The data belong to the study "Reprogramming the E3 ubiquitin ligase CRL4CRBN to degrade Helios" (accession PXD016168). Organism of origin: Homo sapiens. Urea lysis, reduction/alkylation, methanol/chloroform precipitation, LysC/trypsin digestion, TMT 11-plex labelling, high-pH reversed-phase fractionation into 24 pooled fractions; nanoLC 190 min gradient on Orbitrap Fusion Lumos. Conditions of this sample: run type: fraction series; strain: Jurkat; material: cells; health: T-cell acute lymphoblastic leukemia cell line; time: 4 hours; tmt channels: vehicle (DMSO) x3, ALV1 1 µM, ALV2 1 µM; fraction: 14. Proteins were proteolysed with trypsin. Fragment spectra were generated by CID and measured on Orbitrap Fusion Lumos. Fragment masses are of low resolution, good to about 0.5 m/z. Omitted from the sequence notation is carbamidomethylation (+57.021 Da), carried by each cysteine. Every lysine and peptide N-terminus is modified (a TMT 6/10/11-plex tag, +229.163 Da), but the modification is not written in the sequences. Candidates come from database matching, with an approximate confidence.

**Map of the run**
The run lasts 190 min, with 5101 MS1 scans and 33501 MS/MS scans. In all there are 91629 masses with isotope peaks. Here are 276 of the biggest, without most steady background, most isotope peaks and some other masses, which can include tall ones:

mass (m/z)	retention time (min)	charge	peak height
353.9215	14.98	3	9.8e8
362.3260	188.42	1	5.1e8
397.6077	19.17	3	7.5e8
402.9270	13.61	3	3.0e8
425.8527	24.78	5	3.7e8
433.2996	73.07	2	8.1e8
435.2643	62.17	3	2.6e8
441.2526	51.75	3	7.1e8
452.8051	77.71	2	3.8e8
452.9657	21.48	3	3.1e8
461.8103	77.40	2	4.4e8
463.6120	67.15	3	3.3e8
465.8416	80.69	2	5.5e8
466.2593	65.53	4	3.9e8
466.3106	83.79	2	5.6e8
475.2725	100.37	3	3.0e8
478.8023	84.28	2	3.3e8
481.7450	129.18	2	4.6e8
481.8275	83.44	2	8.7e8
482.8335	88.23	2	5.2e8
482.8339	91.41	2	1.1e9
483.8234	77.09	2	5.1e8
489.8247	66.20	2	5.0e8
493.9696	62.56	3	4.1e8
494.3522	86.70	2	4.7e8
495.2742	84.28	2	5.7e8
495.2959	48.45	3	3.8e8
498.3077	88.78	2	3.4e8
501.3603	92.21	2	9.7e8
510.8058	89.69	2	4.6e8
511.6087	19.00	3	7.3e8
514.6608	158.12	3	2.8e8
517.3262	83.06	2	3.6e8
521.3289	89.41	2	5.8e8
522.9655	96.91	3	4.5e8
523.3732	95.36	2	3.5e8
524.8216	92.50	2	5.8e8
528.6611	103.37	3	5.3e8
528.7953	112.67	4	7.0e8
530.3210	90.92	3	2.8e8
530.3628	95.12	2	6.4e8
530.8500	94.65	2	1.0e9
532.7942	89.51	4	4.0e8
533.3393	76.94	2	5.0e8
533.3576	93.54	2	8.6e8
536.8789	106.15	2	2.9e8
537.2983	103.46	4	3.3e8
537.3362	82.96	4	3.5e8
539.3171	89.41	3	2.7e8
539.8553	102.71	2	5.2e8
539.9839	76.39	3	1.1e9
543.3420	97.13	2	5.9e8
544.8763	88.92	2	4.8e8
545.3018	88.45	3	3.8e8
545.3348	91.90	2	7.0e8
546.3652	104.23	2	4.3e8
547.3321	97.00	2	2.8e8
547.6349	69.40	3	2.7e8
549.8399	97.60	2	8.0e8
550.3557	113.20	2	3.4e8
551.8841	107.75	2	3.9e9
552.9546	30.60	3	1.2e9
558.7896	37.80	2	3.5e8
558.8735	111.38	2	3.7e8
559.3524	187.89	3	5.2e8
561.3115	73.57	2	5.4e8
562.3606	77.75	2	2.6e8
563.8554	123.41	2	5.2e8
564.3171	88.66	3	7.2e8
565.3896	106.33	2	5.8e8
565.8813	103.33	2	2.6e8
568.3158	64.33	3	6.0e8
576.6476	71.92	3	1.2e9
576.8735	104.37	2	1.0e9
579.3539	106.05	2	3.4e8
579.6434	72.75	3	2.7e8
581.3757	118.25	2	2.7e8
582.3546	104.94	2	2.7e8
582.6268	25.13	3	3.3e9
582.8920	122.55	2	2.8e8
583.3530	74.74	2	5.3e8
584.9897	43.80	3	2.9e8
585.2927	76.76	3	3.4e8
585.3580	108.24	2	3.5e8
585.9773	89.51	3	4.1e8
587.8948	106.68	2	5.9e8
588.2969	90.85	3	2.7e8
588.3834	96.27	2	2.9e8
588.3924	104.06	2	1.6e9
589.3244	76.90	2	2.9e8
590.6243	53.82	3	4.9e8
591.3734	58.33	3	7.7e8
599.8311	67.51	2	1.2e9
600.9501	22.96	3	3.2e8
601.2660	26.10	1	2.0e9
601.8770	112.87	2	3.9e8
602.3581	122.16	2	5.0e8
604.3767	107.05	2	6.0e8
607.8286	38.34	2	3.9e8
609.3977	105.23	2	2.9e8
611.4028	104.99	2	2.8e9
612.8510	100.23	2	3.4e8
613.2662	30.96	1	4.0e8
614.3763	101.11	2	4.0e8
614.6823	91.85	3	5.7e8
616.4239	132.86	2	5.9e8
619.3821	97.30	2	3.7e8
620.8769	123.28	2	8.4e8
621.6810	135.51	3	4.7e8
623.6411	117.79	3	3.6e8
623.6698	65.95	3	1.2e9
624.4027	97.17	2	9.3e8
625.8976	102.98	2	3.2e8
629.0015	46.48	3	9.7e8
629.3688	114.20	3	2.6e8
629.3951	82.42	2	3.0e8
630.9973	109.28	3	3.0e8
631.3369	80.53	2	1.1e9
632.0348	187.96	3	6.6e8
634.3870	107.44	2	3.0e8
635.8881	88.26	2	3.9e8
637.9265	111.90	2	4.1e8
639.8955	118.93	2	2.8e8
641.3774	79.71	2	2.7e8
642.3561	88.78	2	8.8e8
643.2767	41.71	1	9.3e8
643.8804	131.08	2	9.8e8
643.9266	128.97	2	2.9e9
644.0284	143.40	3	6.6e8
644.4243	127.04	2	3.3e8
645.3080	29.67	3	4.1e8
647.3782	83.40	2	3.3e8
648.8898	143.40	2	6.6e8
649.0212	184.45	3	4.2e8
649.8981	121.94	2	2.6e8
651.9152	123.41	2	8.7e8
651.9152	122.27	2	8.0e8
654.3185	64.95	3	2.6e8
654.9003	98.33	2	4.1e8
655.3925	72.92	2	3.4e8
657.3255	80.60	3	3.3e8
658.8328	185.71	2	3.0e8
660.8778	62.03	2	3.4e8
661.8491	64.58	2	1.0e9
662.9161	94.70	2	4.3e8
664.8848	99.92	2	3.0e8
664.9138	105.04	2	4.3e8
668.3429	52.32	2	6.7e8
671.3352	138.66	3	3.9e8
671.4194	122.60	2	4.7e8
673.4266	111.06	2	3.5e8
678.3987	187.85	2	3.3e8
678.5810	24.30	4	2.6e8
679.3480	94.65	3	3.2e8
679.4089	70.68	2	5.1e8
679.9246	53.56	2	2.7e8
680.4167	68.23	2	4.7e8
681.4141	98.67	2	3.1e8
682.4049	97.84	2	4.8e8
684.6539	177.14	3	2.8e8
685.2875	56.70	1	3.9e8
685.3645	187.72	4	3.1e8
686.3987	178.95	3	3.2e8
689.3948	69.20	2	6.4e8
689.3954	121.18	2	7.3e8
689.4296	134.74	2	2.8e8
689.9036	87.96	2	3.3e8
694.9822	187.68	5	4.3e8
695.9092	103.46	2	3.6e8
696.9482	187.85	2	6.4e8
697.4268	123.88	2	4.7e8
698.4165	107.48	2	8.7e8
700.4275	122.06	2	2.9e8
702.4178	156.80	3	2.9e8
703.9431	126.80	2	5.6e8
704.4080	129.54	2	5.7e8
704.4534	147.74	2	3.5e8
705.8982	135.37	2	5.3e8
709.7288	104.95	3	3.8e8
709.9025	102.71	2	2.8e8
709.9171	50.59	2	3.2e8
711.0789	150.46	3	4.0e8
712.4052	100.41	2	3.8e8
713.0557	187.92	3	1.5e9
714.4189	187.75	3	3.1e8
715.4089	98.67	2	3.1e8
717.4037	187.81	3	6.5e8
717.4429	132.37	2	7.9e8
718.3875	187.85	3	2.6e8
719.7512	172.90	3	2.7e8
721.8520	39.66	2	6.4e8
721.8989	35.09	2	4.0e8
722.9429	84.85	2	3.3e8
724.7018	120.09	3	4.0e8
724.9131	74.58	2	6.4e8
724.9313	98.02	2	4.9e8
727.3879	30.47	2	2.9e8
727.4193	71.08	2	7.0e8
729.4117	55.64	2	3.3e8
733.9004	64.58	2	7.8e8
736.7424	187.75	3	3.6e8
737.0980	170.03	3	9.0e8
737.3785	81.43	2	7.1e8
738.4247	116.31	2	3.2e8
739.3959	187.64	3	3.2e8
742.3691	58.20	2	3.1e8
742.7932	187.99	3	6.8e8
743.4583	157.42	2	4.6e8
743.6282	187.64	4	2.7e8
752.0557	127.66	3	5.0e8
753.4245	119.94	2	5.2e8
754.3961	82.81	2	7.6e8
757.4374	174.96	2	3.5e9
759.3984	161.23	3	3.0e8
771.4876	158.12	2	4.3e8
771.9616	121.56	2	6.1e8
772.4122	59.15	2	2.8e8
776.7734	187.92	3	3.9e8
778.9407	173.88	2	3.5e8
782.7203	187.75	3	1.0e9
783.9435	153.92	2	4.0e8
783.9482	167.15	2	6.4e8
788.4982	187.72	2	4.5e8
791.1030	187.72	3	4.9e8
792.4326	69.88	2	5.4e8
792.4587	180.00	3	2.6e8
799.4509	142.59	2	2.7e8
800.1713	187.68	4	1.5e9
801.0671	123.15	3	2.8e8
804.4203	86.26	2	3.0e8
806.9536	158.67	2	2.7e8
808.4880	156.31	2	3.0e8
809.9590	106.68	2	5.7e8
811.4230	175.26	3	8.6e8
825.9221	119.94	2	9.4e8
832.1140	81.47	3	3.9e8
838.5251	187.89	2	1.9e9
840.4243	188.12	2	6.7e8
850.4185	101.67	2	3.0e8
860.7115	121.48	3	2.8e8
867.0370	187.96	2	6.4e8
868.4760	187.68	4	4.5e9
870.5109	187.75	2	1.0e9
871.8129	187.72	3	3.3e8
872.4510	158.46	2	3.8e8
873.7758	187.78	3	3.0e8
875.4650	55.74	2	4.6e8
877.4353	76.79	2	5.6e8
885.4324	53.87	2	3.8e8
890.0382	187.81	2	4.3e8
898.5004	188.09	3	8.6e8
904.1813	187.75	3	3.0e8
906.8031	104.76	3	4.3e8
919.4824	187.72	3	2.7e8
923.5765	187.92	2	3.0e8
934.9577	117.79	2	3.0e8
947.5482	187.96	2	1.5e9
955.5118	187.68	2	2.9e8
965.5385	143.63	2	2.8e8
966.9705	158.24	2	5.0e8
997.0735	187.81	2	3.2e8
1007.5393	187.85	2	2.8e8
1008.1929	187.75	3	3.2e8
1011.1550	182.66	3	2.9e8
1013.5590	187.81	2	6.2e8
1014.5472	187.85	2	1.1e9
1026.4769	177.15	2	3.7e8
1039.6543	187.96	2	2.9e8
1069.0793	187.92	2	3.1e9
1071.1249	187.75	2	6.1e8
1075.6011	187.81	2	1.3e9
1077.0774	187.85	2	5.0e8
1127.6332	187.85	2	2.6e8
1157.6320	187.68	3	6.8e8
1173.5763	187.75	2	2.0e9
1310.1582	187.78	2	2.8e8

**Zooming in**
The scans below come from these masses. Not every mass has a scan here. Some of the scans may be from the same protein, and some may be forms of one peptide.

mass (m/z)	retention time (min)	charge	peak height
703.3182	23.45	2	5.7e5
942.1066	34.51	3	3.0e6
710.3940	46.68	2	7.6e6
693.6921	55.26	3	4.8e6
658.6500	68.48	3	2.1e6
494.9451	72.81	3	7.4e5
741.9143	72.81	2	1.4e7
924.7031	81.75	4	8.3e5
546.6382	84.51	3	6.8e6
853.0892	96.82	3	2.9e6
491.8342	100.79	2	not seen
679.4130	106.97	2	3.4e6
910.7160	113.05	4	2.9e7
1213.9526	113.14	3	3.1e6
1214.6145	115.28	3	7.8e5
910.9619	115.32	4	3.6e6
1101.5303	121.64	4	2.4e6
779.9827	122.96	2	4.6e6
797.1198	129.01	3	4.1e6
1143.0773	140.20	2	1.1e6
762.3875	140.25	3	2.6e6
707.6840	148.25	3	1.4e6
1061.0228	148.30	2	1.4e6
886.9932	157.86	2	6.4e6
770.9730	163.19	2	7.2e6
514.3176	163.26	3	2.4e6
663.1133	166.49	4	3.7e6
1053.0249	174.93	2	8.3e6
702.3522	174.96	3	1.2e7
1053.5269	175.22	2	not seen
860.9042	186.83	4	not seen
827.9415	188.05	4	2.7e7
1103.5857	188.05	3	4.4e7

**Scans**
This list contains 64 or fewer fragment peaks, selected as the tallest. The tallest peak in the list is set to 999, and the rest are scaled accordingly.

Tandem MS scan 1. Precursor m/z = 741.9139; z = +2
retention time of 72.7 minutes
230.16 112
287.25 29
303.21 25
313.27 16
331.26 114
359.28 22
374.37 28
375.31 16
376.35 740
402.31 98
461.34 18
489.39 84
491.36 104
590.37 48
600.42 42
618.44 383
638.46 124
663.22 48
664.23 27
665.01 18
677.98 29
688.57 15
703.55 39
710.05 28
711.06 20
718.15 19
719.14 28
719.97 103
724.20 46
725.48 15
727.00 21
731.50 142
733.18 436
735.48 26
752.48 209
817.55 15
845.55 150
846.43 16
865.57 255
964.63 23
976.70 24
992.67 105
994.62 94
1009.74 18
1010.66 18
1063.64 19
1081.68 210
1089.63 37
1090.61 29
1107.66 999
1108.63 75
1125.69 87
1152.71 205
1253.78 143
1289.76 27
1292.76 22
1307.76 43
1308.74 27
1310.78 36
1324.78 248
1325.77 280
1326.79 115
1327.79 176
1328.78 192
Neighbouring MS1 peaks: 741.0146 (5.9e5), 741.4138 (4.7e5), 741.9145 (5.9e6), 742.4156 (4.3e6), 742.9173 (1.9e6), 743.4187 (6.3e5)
Identified fragments: 376.35: y1, 491.36: y2, 638.46: y3, 752.48: y4, 865.57: y5, 994.62: y6, 1081.68: y7, 1152.71: y8, 331.26: b1, 402.31: b2, 489.39: b3, 618.44: b4, 731.50: b5, 845.55: b6, 992.67: b7, 1107.66: b8, 359.28: y1-NH3, 735.48: y4-NH3, 976.70: y6-H2O, 1063.64: y7-H2O, 600.42: b4-H2O, 1089.63: b8-H2O, 303.21: a1, 374.37: a2, 461.34: a3, 590.37: a4, 703.55: a5, 964.63: a7, 733.18: p-H2O 2+, 846.43: b6 M+1, 1108.63: b8 M+1
Candidate: TASEINFDK [very strong]
From: Mitogen-activated protein kinase kinase kinase kinase 5 (MAP4K5, Q9Y4K4)

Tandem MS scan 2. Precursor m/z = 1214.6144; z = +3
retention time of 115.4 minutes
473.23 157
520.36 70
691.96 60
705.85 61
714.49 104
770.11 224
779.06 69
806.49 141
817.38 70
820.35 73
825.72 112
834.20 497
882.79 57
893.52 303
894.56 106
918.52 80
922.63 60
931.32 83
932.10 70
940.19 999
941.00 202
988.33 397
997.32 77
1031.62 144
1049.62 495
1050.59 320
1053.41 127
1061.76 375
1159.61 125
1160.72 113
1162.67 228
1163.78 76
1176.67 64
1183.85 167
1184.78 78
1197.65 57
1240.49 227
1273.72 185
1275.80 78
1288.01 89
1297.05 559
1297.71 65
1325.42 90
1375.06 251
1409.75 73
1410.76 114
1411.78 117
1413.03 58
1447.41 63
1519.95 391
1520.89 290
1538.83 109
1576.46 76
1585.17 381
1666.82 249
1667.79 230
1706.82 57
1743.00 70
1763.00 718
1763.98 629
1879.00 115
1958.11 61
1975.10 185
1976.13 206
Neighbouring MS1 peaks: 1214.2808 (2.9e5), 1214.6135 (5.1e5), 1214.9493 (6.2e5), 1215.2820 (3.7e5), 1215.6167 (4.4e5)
Identified fragments: 520.36: y3, 806.49: y7, 893.52: y8, 1049.62: y10, 1162.67: y11, 1275.80: y12, 1519.95: y14, 1763.00: y17, 1975.10: y19, 988.33: y19 2+, 1413.03: y26 2+, 1585.17: y29 2+, 473.23: b3, 817.38: b6, 918.52: b7, 1159.61: b9, 1273.72: b10, 1410.76: b11, 705.85: b11 2+, 1538.83: b12, 770.11: b12 2+, 1666.82: b13, 834.20: b13 2+, 1879.00: b15, 997.32: b17 2+, 1061.76: b18 2+, 1183.85: b20 2+, 1240.49: b21 2+, 1297.05: b22 2+, 1325.42: b23 2+, 1375.06: b24 2+, 1958.11: y19-NH3, 1031.62: b8 or y10-H2O, 1288.01: b22-H2O 2+ or b22-NH3 2+, 894.56: y8 M+1, 1050.59: y10 M+1, 1160.72: b9 M+1, 1163.78: y11 M+1, 1411.78: b11 M+1, 1520.89: y14 M+1, 1667.79: b13 M+1, 1976.13: y19 M+1
Candidate: AGDSEQTLQNHQQPN[+0.9840]GGEPFLIGVSGGTASGK at M+1 [strong]
From: Uridine-cytidine kinase 2 (UCK2, Q9BZX2)

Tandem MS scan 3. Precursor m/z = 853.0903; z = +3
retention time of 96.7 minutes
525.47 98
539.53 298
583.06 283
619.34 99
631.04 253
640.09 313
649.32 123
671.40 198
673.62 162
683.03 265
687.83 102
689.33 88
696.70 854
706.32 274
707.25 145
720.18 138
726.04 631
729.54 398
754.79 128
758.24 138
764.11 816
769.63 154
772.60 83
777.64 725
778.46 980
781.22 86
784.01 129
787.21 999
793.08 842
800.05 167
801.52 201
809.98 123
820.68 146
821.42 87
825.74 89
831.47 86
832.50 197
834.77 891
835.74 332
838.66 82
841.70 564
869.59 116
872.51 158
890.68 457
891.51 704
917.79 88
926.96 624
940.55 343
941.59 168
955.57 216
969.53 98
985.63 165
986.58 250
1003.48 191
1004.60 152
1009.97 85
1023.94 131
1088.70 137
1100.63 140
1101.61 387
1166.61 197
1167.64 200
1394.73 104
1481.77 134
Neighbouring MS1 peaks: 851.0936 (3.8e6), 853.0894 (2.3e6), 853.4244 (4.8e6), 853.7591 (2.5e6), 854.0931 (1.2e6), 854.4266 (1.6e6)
Identified fragments: 649.32: y5, 706.32: y6, 777.64: y7, 890.68: y8, 1003.48: y9, 1166.61: y10, 671.40: b4, 869.59: b6, 940.55: b7, 583.06: b9 2+, 640.09: b10 2+, 696.70: b11 2+, 834.77: b13 2+, 926.96: b15 2+, 1023.94: b17 2+, 683.03: b17 3+, 726.04: b18 3+, 764.11: b19 3+, 793.08: b20 3+, 872.51: y8-H2O, 985.63: y9-H2O, 986.58: y9-NH3, 825.74: b13-H2O 2+, 917.79: b15-H2O 2+, 539.53: b8 2+ or b3-H2O, 707.25: y6 M+1, 941.59: b7 M+1, 1004.60: y9 M+1
Candidate: PTENPTAHSNLYILAGHENSY [very strong]
From: Mitogen-activated protein kinase kinase kinase kinase 5 (MAP4K5, Q9Y4K4)

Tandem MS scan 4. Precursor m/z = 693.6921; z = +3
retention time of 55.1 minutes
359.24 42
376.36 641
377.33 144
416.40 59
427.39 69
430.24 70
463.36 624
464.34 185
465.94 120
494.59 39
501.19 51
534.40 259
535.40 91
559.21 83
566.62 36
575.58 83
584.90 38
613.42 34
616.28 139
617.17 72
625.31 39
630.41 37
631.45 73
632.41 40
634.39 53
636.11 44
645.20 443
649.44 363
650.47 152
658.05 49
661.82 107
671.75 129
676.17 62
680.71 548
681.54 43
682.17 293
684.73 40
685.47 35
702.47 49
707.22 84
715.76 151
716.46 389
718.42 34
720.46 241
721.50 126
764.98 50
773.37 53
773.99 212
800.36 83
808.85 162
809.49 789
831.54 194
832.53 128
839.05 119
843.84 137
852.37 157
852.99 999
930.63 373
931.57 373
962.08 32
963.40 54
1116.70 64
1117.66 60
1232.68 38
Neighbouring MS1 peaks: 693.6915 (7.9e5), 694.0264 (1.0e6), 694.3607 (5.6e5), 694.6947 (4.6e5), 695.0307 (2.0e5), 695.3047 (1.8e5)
Identified fragments: 376.36: y1, 463.36: y2, 534.40: y3, 649.44: y4, 720.46: y5, 575.58: y10 2+, 718.42: b6, 930.63: b8, 465.94: b8 2+, 1116.70: b10, 559.21: b10 2+, 645.20: b12 2+, 680.71: b13 2+, 715.76: b14 2+, 808.85: b16 2+, 852.37: b17 2+, 631.45: y4-H2O, 702.47: y5-H2O, 831.54: b7 or y16 2+, 377.33: y1 M+1, 464.34: y2 M+1, 535.40: y3 M+1, 650.47: y4 M+1, 721.50: y5 M+1
Candidate: TSGADGLVGEDGAADASK [very strong]
From: Proline-rich protein 12 (PRR12, Q9ULL5)

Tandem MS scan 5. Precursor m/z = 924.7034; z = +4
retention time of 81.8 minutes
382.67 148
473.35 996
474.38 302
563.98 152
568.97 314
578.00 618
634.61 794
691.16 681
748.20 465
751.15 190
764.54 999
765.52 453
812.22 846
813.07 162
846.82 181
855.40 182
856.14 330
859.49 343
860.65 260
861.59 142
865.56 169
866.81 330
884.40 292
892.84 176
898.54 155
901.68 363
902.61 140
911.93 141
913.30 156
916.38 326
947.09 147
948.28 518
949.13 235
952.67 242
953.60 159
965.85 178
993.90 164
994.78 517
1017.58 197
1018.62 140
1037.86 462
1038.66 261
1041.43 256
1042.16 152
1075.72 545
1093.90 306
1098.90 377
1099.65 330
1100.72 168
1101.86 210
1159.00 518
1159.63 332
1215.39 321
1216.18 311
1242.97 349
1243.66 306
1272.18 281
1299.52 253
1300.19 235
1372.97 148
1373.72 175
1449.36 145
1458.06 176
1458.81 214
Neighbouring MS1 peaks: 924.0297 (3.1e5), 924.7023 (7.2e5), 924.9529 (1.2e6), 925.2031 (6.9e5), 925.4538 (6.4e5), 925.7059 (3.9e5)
Identified fragments: 473.35: y2, 764.54: y5, 865.56: y6, 952.67: y7, 751.15: y11 2+, 901.68: y14 2+, 965.85: y16 2+, 993.90: y17 2+, 1037.86: y18 2+, 1101.86: y19 2+, 1159.00: y20 2+, 1215.39: y21 2+, 859.49: b7, 1017.58: b9, 578.00: b10 2+, 634.61: b11 2+, 691.16: b12 2+, 748.20: b13 2+, 812.22: b14 2+, 855.40: b15 2+, 884.40: b16 2+, 948.28: b18 2+, 1041.43: b20 2+, 1098.90: b21 2+, 1242.97: b23 2+, 1299.52: b24 2+, 1372.97: b25 2+, 474.38: y2 M+1, 765.52: y5 M+1, 953.60: y7 M+1, 1018.62: b9 M+1
Candidate: AGGNQSDASHLLNQSGGAGEDCQIFSTPGHPK [very strong]
From: RNA-binding protein 27 (RBM27, Q9P2N5)

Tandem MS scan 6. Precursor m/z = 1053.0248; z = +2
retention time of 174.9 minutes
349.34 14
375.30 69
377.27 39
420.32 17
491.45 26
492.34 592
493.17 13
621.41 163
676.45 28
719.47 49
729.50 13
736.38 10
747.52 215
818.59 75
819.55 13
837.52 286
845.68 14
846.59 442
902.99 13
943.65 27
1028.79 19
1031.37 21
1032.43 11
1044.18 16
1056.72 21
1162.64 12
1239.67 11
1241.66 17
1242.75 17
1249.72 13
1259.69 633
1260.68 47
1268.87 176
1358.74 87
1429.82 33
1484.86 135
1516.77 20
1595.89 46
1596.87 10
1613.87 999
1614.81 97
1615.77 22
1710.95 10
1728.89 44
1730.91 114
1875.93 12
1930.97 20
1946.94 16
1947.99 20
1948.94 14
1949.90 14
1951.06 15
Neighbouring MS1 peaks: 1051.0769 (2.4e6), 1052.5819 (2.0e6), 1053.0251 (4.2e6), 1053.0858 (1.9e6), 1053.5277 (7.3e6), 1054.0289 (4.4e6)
Identified fragments: 375.30: y3, 621.41: y5, 736.38: y6, 837.52: y7, 1259.69: y11, 1358.74: y12, 1429.82: y13, 1613.87: y15, 1728.89: y16, 377.27: b1, 492.34: b2, 676.45: b4, 747.52: b5, 846.59: b6, 943.65: b7, 1056.72: b8, 1268.87: b10, 1484.86: b12, 1730.91: b14, 1930.97: b16, 1241.66: y11-H2O, 1595.89: y15-H2O, 729.50: b5-H2O, 349.34: a1, 818.59: a6, 493.17: b2 M+1, 1260.68: y11 M+1, 1614.81: y15 M+1
Candidate: FDPSAVPLPDTDMDSLR [very strong]
From: tRNA (cytosine(72)-C(5))-methyltransferase NSUN6 (NSUN6, Q8TEA1)

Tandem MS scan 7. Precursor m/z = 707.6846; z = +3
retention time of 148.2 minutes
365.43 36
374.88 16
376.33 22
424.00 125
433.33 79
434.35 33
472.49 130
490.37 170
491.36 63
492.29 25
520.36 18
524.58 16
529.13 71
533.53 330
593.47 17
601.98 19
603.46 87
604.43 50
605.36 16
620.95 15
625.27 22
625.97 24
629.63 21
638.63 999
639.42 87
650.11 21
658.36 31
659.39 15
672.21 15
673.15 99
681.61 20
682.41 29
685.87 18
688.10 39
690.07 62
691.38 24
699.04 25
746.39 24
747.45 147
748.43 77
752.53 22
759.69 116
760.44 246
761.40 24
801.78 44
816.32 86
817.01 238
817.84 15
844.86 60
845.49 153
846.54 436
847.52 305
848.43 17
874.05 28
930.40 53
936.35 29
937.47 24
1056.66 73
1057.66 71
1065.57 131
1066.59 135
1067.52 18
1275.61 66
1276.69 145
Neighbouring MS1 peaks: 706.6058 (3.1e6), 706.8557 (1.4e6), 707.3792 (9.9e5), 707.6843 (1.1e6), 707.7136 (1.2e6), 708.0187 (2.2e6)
Against scan 6, this peptide measures about 16.00 Da heavier. The peaks in common include scan 6's b5, b6 and b8. Shifted by that mass: that scan's y6 to 752.53, y11 to 1275.61.
Identified fragments: 490.37: y4, 752.53: y6, 1065.57: y9, 533.53: y9 2+, 1275.61: y11, 638.63: y11 2+, 688.10: y12 2+, 747.45: b5, 846.54: b6, 424.00: b6 2+, 472.49: b7 2+, 1056.66: b8, 816.32: b13 2+, 874.05: b14 2+, 658.36: b4-H2O, 625.97: b10-H2O 2+, 491.36: y4 M+1, 659.39: b4-H2O M+1, 748.43: b5 M+1, 847.52: b6 M+1
Candidate: FDPSAVPLPDTDM[+15.9949]DSLR [strong]
From: tRNA (cytosine(72)-C(5))-methyltransferase NSUN6 (NSUN6, Q8TEA1)

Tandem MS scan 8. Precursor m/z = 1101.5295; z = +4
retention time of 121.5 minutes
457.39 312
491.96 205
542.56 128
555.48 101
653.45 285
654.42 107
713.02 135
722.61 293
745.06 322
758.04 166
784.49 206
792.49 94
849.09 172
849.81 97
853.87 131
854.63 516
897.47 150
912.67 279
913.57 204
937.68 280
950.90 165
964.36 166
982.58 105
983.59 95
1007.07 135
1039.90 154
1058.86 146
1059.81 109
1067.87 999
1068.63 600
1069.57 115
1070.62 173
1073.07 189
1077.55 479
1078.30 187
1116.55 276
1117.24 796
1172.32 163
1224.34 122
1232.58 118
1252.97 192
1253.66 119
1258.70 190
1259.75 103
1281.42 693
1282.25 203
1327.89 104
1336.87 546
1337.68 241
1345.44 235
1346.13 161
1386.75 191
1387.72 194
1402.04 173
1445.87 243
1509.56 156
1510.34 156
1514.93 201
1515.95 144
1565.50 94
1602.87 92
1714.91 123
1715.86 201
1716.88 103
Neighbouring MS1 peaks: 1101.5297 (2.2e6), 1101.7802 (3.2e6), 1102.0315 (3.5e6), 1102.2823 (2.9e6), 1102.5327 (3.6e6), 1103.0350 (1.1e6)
Identified fragments: 982.58: y6, 491.96: y6 2+, 542.56: y7 2+, 713.02: y10 2+, 937.68: y14 2+, 1224.34: y20 2+, 1252.97: y21 2+, 1281.42: y22 2+, 854.63: y22 3+, 1345.44: y23 2+, 897.47: y23 3+, 1402.04: y24 2+, 1509.56: y27 2+, 457.39: b2, 653.45: b4, 784.49: b5, 912.67: b6, 1070.62: b8, 1258.70: b10, 1386.75: b11, 1514.93: b13, 1714.91: b15, 1067.87: y18-H3PO4 2+ or y17 2+, 654.42: b4 M+1, 913.57: b6 M+1, 1259.75: b10 M+1, 1387.72: b11 M+1, 1515.95: b13 M+1
Candidate: QVPVMQGTGMQGASIQGGSQPGGFS[+79.9663]PGQNQVTPQDHEK [weak] or QVPVMQGTGMQGAS[+79.9663]IQGGSQPGGFSPGQNQVTPQDHEK [very weak] or QVPVMQGTGMQGASIQGGS[+79.9663]QPGGFSPGQNQVTPQDHEK [very weak]
The site of the modification is ambiguous.
From: Cleavage stimulation factor subunit 2 (CSTF2, P33240), if the peptide is right

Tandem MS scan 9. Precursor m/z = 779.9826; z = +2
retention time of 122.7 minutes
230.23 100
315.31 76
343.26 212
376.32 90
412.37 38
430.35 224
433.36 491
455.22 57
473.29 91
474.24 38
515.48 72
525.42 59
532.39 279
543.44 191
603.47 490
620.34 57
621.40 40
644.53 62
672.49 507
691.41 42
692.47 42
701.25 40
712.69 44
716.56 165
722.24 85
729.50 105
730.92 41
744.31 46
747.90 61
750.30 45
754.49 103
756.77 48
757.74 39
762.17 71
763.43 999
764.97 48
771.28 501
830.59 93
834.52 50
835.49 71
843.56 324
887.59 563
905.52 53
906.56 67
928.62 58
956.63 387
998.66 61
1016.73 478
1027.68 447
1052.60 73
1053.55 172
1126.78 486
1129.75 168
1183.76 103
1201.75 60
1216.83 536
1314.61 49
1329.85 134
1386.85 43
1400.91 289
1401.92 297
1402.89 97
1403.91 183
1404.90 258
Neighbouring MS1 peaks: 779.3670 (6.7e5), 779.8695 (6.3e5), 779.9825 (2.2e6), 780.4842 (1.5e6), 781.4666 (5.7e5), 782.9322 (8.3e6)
Identified fragments: 376.32: y1, 433.36: y2, 532.39: y3, 603.47: y4, 716.56: y5, 830.59: y6, 887.59: y7, 1016.73: y8, 1129.75: y9, 1216.83: y10, 343.26: b1, 430.35: b2, 543.44: b3, 672.49: b4, 729.50: b5, 843.56: b6, 956.63: b7, 1027.68: b8, 1126.78: b9, 1183.76: b10, 998.66: y8-H2O, 412.37: b2-H2O, 525.42: b3-H2O, 315.31: a1, 644.53: a4, 928.62: a7, 771.28: p-H2O 2+
Candidate: LSIEGNIAVGK [very strong]
From: Deoxyguanosine kinase, mitochondrial (DGUOK, Q16854)

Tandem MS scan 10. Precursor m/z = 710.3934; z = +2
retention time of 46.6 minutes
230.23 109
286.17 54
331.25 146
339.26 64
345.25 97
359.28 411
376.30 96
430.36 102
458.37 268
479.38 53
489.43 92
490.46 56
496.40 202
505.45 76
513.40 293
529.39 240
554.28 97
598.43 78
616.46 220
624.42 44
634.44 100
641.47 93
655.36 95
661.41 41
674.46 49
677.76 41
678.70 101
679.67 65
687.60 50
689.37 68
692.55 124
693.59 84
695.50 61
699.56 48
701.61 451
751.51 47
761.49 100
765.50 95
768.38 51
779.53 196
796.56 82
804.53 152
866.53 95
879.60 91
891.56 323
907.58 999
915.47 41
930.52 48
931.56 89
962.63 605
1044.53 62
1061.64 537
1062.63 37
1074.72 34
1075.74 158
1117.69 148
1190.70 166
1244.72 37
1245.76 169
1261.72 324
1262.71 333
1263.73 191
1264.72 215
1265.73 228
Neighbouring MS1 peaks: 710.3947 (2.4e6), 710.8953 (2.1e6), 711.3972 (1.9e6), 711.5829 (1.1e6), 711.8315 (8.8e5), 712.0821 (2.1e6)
Identified fragments: 513.40: y4, 641.47: y5, 804.53: y6, 891.56: y7, 962.63: y8, 1061.64: y9, 359.28: b1, 458.37: b2, 529.39: b3, 616.46: b4, 779.53: b5, 907.58: b6, 1117.69: b8, 1245.76: b9, 286.17: y2-NH3, 496.40: y4-NH3, 624.42: y5-NH3, 1044.53: y9-NH3, 598.43: b4-H2O, 761.49: b5-H2O, 331.25: a1, 430.36: a2, 751.51: a5, 879.60: a6, 701.61: p-H2O 2+, 1062.63: y9 M+1
Candidate: EVASYQPLQR [very strong]
From: tRNA (cytosine(72)-C(5))-methyltransferase NSUN6 (NSUN6, Q8TEA1)

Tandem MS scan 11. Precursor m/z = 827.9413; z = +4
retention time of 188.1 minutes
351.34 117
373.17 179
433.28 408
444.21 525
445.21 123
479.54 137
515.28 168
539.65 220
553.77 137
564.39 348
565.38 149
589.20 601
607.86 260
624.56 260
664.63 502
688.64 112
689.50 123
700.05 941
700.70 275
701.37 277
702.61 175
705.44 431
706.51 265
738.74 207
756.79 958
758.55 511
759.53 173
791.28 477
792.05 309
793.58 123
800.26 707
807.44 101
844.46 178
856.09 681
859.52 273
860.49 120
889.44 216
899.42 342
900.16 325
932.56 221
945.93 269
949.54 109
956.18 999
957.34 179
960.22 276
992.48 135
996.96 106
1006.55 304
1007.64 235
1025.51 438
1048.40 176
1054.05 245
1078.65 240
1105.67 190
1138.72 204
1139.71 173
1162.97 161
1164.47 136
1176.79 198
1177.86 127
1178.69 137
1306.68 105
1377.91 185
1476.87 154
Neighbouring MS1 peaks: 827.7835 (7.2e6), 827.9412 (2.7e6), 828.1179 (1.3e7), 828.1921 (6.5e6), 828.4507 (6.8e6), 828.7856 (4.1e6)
Identified fragments: 444.21: y4, 515.28: y5, 791.28: y14 2+, 856.09: y15 2+, 899.42: y16 2+, 956.18: y17 2+, 1048.40: y19 2+, 1176.79: y21 2+, 844.46: b6, 664.63: b10 2+, 700.05: b11 2+, 445.21: y4 M+1
Candidate: MALDALLQEIALSEPQLCEVLQVAGPDR [strong]
From: Zinc finger CCCH-type antiviral protein 1 (ZC3HAV1, Q7Z2W4)

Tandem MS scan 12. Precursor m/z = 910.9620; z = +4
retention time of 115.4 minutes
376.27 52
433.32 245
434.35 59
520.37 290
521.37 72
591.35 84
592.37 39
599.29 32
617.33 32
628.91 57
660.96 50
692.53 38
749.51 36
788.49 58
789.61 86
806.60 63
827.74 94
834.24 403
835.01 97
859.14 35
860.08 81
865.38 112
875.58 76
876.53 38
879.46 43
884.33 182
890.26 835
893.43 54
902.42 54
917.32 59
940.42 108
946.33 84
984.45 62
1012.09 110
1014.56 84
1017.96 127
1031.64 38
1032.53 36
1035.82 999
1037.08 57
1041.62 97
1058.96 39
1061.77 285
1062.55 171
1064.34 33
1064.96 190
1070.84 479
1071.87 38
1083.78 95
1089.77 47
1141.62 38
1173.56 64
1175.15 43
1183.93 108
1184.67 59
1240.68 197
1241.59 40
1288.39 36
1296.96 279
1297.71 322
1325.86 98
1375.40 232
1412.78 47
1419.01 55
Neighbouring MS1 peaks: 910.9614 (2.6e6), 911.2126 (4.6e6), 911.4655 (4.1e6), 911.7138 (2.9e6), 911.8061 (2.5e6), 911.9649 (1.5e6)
Identified fragments: 376.27: y1, 433.32: y2, 520.37: y3, 591.35: y4, 692.53: y5, 749.51: y6, 806.60: y7, 893.43: y8, 1184.67: y22 2+, 1412.78: y26 2+, 834.24: b13 2+, 940.42: b15 2+, 1061.77: b18 2+, 1183.93: b20 2+, 788.49: y7-H2O, 875.58: y8-H2O, 1014.56: b8-NH3, 1141.62: b9-H2O, 1296.96: b22 2+ or y24-H2O 2+, 434.35: y2 M+1, 521.37: y3 M+1, 592.37: y4 M+1
Candidate: AGDSEQTLQNHQQPN[+0.9840]GGEPFLIGVSGGTASGK [weak] or AGDSEQTLQN[+0.9840]HQQPNGGEPFLIGVSGGTASGK [very weak] or AGDSEQTLQNHQQ[+0.9840]PNGGEPFLIGVSGGTASGK [very weak] or AGDSEQTLQNHQ[+0.9840]QPNGGEPFLIGVSGGTASGK [very weak]
The site of the modification is ambiguous.
From: Uridine-cytidine kinase 2 (UCK2, Q9BZX2), if the peptide is right

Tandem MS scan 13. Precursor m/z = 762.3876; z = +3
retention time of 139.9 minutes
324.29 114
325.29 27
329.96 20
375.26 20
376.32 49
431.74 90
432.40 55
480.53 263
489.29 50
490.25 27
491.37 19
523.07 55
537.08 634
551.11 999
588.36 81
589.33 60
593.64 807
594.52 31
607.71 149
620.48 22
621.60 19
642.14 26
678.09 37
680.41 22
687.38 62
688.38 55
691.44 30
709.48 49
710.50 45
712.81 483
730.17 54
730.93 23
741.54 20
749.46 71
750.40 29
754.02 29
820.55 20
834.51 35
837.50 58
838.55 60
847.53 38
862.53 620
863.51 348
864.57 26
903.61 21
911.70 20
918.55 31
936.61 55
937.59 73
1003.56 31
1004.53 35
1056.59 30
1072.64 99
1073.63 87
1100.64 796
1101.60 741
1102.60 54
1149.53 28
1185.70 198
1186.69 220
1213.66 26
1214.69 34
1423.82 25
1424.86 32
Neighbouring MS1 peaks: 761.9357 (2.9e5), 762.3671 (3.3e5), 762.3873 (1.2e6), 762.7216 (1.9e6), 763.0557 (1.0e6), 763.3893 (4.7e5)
Identified fragments: 1003.56: y9, 1100.64: y10, 551.11: y10 2+, 1213.66: y11, 607.71: y11 2+, 1423.82: y13, 712.81: y13 2+, 749.46: b5, 862.53: b6, 431.74: b6 2+, 480.53: b7 2+, 1072.64: b8, 537.08: b8 2+, 1185.70: b9, 593.64: b9 2+, 642.14: b10 2+, 834.51: a6, 750.40: b5 M+1, 863.51: b6 M+1
Candidate: CAACGLPILPPEGSDETIR [strong]
From: LIM domain-containing protein 1 (LIMD1, Q9UGP4)

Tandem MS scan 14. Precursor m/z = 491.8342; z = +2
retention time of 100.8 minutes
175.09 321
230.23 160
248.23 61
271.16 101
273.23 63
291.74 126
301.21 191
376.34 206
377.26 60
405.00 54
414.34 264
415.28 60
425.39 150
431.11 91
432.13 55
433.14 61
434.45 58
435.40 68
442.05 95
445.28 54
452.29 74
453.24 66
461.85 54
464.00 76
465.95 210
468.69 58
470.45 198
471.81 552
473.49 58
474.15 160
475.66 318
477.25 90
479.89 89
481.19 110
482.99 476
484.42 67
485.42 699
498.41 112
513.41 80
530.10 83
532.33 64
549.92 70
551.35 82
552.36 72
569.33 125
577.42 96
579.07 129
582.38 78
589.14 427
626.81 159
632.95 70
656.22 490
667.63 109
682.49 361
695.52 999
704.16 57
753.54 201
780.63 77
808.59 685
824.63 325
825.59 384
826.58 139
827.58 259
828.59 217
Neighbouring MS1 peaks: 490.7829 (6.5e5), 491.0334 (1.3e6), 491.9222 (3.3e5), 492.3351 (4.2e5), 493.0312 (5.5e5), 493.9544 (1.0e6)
Identified fragments: 175.09: y1, 498.41: y4, 569.33: y5, 682.49: y6, 301.21: b1, 414.34: b2, 485.42: b3, 582.38: b4, 695.52: b5, 808.59: b6, 271.16: y2-NH3, 273.23: a1, 780.63: a6, 482.99: p-H2O 2+, 415.28: b2 M+1
Candidate: ALAPLLR [very strong]
From: Zinc finger protein 784 (ZNF784, Q8NCA9) (or a close relative)

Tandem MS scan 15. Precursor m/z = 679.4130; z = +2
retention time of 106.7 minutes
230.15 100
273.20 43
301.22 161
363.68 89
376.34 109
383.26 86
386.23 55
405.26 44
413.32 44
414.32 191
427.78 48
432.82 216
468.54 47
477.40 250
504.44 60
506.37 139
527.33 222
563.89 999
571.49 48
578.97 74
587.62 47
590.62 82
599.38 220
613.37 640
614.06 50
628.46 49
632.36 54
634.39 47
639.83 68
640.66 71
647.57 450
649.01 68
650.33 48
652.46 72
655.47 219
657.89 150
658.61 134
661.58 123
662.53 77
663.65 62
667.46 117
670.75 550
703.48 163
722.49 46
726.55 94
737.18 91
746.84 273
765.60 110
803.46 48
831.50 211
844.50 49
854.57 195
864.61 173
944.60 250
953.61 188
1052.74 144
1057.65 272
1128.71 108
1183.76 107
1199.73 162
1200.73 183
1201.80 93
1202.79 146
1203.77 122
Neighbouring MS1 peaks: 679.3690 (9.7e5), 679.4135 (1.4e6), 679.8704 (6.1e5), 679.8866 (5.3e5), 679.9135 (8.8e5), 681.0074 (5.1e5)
Identified fragments: 405.26: y3, 504.44: y4, 632.36: y5, 703.48: y6, 831.50: y7, 944.60: y8, 1057.65: y9, 301.22: b1, 414.32: b2, 527.33: b3, 655.47: b4, 726.55: b5, 854.57: b6, 953.61: b7, 1052.74: b8, 1183.76: b9, 273.20: a1, 386.23: a2, 670.75: p-H2O 2+
Candidate: ALLQAQVVMR [very strong]
From: Cleavage stimulation factor subunit 2 (CSTF2, P33240) (or a close relative)

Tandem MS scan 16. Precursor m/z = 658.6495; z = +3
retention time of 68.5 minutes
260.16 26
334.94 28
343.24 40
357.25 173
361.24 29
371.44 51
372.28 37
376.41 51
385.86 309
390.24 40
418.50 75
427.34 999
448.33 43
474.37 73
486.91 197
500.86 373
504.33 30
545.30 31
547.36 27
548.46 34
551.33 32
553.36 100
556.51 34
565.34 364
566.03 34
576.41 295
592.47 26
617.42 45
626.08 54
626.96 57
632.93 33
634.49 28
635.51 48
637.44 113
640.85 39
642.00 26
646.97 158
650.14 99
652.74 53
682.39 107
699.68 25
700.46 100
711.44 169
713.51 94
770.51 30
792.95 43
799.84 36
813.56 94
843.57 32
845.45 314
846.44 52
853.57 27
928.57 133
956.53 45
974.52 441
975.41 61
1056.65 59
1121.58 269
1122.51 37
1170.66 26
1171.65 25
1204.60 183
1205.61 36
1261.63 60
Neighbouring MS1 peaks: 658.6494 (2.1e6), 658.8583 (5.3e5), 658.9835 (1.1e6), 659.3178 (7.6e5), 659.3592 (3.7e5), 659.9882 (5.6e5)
Identified fragments: 390.24: y3, 553.36: y4, 682.39: y5, 845.45: y6, 974.52: y7, 1121.58: y8, 1204.60: y9, 1261.63: y10, 448.33: b2, 576.41: b3, 713.51: b4, 357.25: b4 2+, 770.51: b5, 385.86: b5 2+, 853.57: b6, 427.34: b6 2+, 500.86: b7 2+, 565.34: b8 2+, 646.97: b9 2+, 711.44: b10 2+, 792.95: b11 2+, 956.53: y7-H2O, 548.46: a3, 846.44: y6 M+1, 975.41: y7 M+1, 1122.51: y8 M+1, 1205.61: y9 M+1
Candidate: FAQHGT[-18.0106]FEYEYSQR [strong]
From: Splicing factor, proline- and glutamine-rich (SFPQ, P23246)

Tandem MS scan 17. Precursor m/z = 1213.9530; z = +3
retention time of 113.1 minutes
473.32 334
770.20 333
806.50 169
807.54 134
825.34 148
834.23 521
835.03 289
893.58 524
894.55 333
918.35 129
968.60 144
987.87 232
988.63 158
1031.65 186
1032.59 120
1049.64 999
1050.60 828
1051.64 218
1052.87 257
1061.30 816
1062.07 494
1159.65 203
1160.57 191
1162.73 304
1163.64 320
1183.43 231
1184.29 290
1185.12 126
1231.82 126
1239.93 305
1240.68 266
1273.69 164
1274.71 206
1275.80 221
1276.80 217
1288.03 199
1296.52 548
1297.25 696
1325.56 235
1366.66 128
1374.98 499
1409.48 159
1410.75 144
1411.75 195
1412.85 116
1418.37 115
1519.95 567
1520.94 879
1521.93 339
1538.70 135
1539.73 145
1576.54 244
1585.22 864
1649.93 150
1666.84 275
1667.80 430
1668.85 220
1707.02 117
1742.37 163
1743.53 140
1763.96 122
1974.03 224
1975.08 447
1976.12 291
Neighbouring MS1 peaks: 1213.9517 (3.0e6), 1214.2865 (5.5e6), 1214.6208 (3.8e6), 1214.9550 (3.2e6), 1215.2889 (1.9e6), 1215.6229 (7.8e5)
Identified fragments: 806.50: y7, 893.58: y8, 1049.64: y10, 1162.73: y11, 1275.80: y12, 1519.95: y14, 1184.29: y22 2+, 473.32: b3, 918.35: b7, 1159.65: b9, 1273.69: b10, 1410.75: b11, 1538.70: b12, 770.20: b12 2+, 1666.84: b13, 834.23: b13 2+, 1763.96: b14, 1061.30: b18 2+, 1183.43: b20 2+, 1239.93: b21 2+, 1296.52: b22 2+, 1649.93: b13-NH3, 1031.65: b8 or y10-H2O, 1974.03: y19 or b17-H2O, 894.55: y8 M+1, 1050.60: y10 M+1, 1276.80: y12 M+1, 1539.73: b12 M+1
Candidate: AGDSEQTLQNHQQPNGGEPFLIGVSGGTASGK [very strong]
From: Uridine-cytidine kinase 2 (UCK2, Q9BZX2)

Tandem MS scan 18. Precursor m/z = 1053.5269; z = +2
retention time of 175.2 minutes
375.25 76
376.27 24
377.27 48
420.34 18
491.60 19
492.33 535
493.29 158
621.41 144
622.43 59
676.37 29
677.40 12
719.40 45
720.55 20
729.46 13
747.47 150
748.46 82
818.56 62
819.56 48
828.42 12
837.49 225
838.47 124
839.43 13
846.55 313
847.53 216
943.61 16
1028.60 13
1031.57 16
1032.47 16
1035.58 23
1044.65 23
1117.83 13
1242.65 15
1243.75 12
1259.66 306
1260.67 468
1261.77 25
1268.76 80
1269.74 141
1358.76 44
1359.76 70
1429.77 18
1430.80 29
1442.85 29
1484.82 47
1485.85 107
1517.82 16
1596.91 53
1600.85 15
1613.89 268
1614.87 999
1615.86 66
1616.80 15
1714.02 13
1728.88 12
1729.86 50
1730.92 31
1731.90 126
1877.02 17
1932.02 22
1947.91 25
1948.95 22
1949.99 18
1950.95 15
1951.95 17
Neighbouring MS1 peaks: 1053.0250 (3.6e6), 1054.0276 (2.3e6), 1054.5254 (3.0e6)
Identified fragments: 375.25: y3, 621.41: y5, 837.49: y7, 1259.66: y11, 1358.76: y12, 1613.89: y15, 377.27: b1, 492.33: b2, 676.37: b4, 747.47: b5, 846.55: b6, 943.61: b7, 1268.76: b10, 1484.82: b12, 1615.86: b13, 1730.92: b14, 1031.57: y9-H2O, 1596.91: y15-NH3, 729.46: b5-H2O, 818.56: a6, 376.27: y3 M+1, 493.29: b2 M+1, 622.43: y5 M+1, 677.40: b4 M+1, 748.46: b5 M+1, 838.47: y7 M+1, 847.53: b6 M+1, 1616.80: b13 M+1
Candidate: FDPSAVPLPDTDMDSLR at M+1 [very strong]
From: tRNA (cytosine(72)-C(5))-methyltransferase NSUN6 (NSUN6, Q8TEA1)

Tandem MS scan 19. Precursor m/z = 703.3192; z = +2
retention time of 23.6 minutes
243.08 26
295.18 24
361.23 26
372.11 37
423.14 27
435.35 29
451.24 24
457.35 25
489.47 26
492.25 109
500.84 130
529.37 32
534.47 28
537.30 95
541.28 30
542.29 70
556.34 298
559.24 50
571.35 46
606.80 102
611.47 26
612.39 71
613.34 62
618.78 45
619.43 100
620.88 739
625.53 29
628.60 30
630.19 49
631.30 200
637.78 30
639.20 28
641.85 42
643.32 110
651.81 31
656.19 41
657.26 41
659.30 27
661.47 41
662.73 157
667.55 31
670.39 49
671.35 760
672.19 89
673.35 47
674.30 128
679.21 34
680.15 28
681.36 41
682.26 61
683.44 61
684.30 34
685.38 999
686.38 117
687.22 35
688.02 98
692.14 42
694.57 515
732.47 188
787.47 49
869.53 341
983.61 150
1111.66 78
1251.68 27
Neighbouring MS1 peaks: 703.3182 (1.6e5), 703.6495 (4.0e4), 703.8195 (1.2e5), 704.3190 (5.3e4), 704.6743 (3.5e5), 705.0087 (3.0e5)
Identified fragments: 295.18: y2, 423.14: y3, 537.30: y4, 674.30: y5, 787.47: y6, 361.23: b1, 619.43: b3, 732.47: b4, 869.53: b5, 983.61: b6, 492.25: b6 2+, 1111.66: b7, 556.34: b7 2+, 620.88: b8 2+, 694.57: p-H2O 2+
Candidate: MEELHNQEM[+15.9949] [very strong]
From: Splicing factor, proline- and glutamine-rich (SFPQ, P23246)

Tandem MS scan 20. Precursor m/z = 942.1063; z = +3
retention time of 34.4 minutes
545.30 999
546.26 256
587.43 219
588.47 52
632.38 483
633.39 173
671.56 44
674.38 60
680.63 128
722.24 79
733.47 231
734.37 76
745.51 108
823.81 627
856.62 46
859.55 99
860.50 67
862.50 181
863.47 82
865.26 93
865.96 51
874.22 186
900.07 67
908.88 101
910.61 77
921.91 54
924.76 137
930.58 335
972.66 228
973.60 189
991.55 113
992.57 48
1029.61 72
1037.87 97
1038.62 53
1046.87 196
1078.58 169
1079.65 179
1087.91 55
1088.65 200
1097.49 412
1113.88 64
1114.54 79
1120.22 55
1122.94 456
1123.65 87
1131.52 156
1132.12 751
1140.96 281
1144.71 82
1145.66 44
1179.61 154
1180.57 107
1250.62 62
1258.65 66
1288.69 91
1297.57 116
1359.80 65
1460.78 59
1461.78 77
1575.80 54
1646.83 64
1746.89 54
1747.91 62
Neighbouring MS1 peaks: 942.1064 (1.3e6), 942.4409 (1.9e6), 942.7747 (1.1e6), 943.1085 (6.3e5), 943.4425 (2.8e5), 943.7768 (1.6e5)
Identified fragments: 545.30: y5, 632.38: y6, 733.47: y7, 862.50: y8, 991.55: y9, 1078.58: y10, 1179.61: y11, 1250.62: y12, 587.43: b4, 745.51: b6, 859.55: b7, 972.66: b8, 1029.61: b9, 1144.71: b10, 1258.65: b11, 1359.80: b12, 680.63: b12 2+, 1460.78: b13, 823.81: b15 2+, 1746.89: b16, 874.22: b16 2+, 1046.87: b19 2+, 1097.49: b20 2+, 1140.96: b21 2+, 1297.57: b24 2+, 1131.52: b21-H2O 2+, 546.26: y5 M+1, 588.47: b4 M+1, 633.39: y6 M+1, 734.37: y7 M+1, 860.50: b7 M+1, 863.47: y8 M+1, 992.57: y9 M+1, 1145.66: b10 M+1, 1180.57: y11 M+1, 1747.91: b16 M+1
Candidate: GNSVSANLGDNTTNATSEETSPSEGR [very strong]
From: Nucleosome-remodeling factor subunit BPTF (BPTF, Q12830)

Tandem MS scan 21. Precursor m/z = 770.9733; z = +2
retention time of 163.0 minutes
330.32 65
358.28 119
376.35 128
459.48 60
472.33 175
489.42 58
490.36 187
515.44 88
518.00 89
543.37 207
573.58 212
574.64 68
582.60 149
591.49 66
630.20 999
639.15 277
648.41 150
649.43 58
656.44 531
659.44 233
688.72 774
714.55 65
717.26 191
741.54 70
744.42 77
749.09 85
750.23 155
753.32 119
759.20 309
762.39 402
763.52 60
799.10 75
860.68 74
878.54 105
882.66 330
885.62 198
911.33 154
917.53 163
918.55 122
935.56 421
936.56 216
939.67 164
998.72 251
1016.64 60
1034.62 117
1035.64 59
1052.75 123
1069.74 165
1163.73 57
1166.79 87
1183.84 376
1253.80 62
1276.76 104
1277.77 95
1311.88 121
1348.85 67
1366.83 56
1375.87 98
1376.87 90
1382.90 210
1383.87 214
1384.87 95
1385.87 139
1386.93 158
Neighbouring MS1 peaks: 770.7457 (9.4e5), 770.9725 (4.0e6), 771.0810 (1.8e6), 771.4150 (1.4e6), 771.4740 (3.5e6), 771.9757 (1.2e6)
Identified fragments: 489.42: y4, 659.44: y6, 885.62: y8, 998.72: y9, 1069.74: y10, 1183.84: y11, 358.28: b1, 472.33: b2, 543.37: b3, 656.44: b4, 882.66: b6, 939.67: b7, 1052.75: b8, 1166.79: b9, 1253.80: b10, 1366.83: b11, 1034.62: b8-H2O, 1348.85: b11-H2O, 330.32: a1, 515.44: a3, 741.54: a5, 762.39: p-H2O 2+
Candidate: QNALLLGLNSIR [very strong]
From: tRNA (cytosine(72)-C(5))-methyltransferase NSUN6 (NSUN6, Q8TEA1)

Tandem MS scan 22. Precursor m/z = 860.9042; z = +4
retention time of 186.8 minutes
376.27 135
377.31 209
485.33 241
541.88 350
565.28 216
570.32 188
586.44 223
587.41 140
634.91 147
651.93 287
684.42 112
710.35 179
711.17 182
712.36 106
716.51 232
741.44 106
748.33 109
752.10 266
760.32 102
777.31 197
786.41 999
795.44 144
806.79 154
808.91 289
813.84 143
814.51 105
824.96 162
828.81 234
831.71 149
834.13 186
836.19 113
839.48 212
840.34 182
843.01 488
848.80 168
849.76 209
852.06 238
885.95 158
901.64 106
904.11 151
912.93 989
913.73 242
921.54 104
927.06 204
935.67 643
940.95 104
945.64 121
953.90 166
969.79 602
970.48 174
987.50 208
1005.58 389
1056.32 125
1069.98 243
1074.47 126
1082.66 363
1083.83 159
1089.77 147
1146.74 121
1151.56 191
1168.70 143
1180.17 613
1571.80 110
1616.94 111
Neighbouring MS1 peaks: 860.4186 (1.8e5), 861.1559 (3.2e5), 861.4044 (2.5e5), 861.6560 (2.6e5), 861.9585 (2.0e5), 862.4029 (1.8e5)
Identified fragments: 565.28: y5, 987.50: y9, 1074.47: y10, 1571.80: y15, 786.41: y15 2+, 836.19: y16 2+, 912.93: y18 2+, 1005.58: y20 2+, 1069.98: y21 2+, 1151.56: y22 2+, 1180.17: y23 2+, 377.31: b1, 684.42: b4, 741.44: b5, 1082.66: b10, 541.88: b10 2+, 1616.94: b15, 885.95: b17 2+, 935.67: b18 2+, 904.11: y18-H2O 2+, 969.79: b9 or y19 2+, 1083.83: b10 M+1
Candidate: FPPLGGGGGIGYEANPGVPPATMSGSMM[+15.9949]GSDMR [moderate] or FPPLGGGGGIGYEANPGVPPATMSGSMMGSDM[+15.9949]R [very weak] or FPPLGGGGGIGYEANPGVPPATMSGSM[+15.9949]MGSDMR [very weak]
The site of the modification is ambiguous.
From: Splicing factor, proline- and glutamine-rich (SFPQ, P23246)

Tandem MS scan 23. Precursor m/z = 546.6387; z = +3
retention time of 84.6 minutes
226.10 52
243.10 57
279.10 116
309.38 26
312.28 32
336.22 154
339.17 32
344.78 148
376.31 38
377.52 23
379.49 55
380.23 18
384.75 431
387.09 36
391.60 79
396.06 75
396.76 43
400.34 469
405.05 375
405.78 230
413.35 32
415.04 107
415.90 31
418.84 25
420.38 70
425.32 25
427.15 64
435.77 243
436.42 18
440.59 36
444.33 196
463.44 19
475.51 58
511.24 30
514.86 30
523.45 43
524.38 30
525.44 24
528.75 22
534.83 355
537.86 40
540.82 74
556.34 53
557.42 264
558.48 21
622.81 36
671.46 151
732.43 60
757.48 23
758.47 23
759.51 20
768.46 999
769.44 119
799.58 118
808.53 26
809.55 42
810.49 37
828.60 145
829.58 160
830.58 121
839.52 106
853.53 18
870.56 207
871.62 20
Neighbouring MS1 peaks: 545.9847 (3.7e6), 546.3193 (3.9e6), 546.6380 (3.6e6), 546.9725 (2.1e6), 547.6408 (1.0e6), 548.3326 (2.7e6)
Identified fragments: 312.28: y2, 425.32: y3, 556.34: y4, 768.46: y6, 384.75: y6 2+, 839.52: y7, 420.38: y7 2+, 444.33: b2, 557.42: b3, 799.58: b5, 400.34: b5 2+, 870.56: b6, 435.77: b6 2+, 732.43: b11 2+, 336.22: y5 2+ or b4 2+, 671.46: b4 or y5, 558.48: b3 M+1, 769.44: y6 M+1, 871.62: b6 M+1
Candidate: TLLNQAPDMLHR [very strong]
From: Ras GTPase-activating protein-binding protein 1 (G3BP1, Q13283)

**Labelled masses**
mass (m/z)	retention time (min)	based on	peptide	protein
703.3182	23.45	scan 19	MEELHNQEM[+15.9949]	SFPQ
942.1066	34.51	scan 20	GNSVSANLGDNTTNATSEETSPSEGR	BPTF
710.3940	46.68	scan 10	EVASYQPLQR	NSUN6
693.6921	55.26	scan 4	TSGADGLVGEDGAADASK	PRR12
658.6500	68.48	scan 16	FAQHGT[-18.0106]FEYEYSQR	SFPQ
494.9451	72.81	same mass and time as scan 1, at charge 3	TASEINFDK	MAP4K5
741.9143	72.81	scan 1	TASEINFDK	MAP4K5
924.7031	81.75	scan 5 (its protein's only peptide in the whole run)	AGGNQSDASHLLNQSGGAGEDCQIFSTPGHPK	RBM27 (rests on one peptide)
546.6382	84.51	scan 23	TLLNQAPDMLHR	G3BP1
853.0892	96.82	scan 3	PTENPTAHSNLYILAGHENSY	MAP4K5
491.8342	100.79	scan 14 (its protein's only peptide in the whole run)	ALAPLLR	ZNF784 (or a close relative) (rests on one peptide)
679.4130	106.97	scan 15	ALLQAQVVMR	CSTF2 (or a close relative)
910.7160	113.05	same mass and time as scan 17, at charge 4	AGDSEQTLQNHQQPNGGEPFLIGVSGGTASGK	UCK2
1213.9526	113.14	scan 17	AGDSEQTLQNHQQPNGGEPFLIGVSGGTASGK	UCK2
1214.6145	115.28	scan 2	AGDSEQTLQNHQQPN[+0.9840]GGEPFLIGVSGGTASGK at M+1	UCK2
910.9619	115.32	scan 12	AGDSEQTLQNHQQPN[+0.9840]GGEPFLIGVSGGTASGK (uncertain)	UCK2, if the peptide is right
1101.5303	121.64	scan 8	QVPVMQGTGMQGASIQGGSQPGGFS[+79.9663]PGQNQVTPQDHEK (only a guess)	CSTF2, if the peptide is right
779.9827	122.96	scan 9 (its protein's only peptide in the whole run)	LSIEGNIAVGK	DGUOK (rests on one peptide)
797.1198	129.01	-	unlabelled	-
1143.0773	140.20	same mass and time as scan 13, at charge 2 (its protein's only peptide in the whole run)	CAACGLPILPPEGSDETIR	LIMD1 (rests on one peptide)
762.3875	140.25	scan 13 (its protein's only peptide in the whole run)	CAACGLPILPPEGSDETIR	LIMD1 (rests on one peptide)
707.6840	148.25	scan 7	FDPSAVPLPDTDM[+15.9949]DSLR	NSUN6
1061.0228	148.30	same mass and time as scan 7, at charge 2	FDPSAVPLPDTDM[+15.9949]DSLR	NSUN6
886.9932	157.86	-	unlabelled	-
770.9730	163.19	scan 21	QNALLLGLNSIR	NSUN6
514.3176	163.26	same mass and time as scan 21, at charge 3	QNALLLGLNSIR	NSUN6
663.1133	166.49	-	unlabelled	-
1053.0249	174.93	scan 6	FDPSAVPLPDTDMDSLR	NSUN6
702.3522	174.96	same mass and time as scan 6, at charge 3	FDPSAVPLPDTDMDSLR	NSUN6
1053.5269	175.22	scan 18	FDPSAVPLPDTDMDSLR at M+1	NSUN6
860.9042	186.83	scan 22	FPPLGGGGGIGYEANPGVPPATMSGSMM[+15.9949]GSDMR (site uncertain)	SFPQ
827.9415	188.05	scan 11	MALDALLQEIALSEPQLCEVLQVAGPDR	ZC3HAV1
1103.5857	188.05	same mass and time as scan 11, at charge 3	MALDALLQEIALSEPQLCEVLQVAGPDR	ZC3HAV1

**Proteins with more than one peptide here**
- Scans 1 and 3: 2 peptides of Mitogen-activated protein kinase kinase kinase kinase 5 (MAP4K5, Q9Y4K4). These scans cover residues 333-341 and 826-846 of its 846 residues.
- Scans 6, 7, 10, 18 and 21: 3 peptides of tRNA (cytosine(72)-C(5))-methyltransferase NSUN6 (NSUN6, Q8TEA1). These scans cover residues 277-288, 343-352 and 424-440 of its 469 residues.
- Scans 16, 19 and 22: 3 peptides of Splicing factor, proline- and glutamine-rich (SFPQ, P23246). These scans cover residues 480-493, 549-557 and 631-663 of its 707 residues.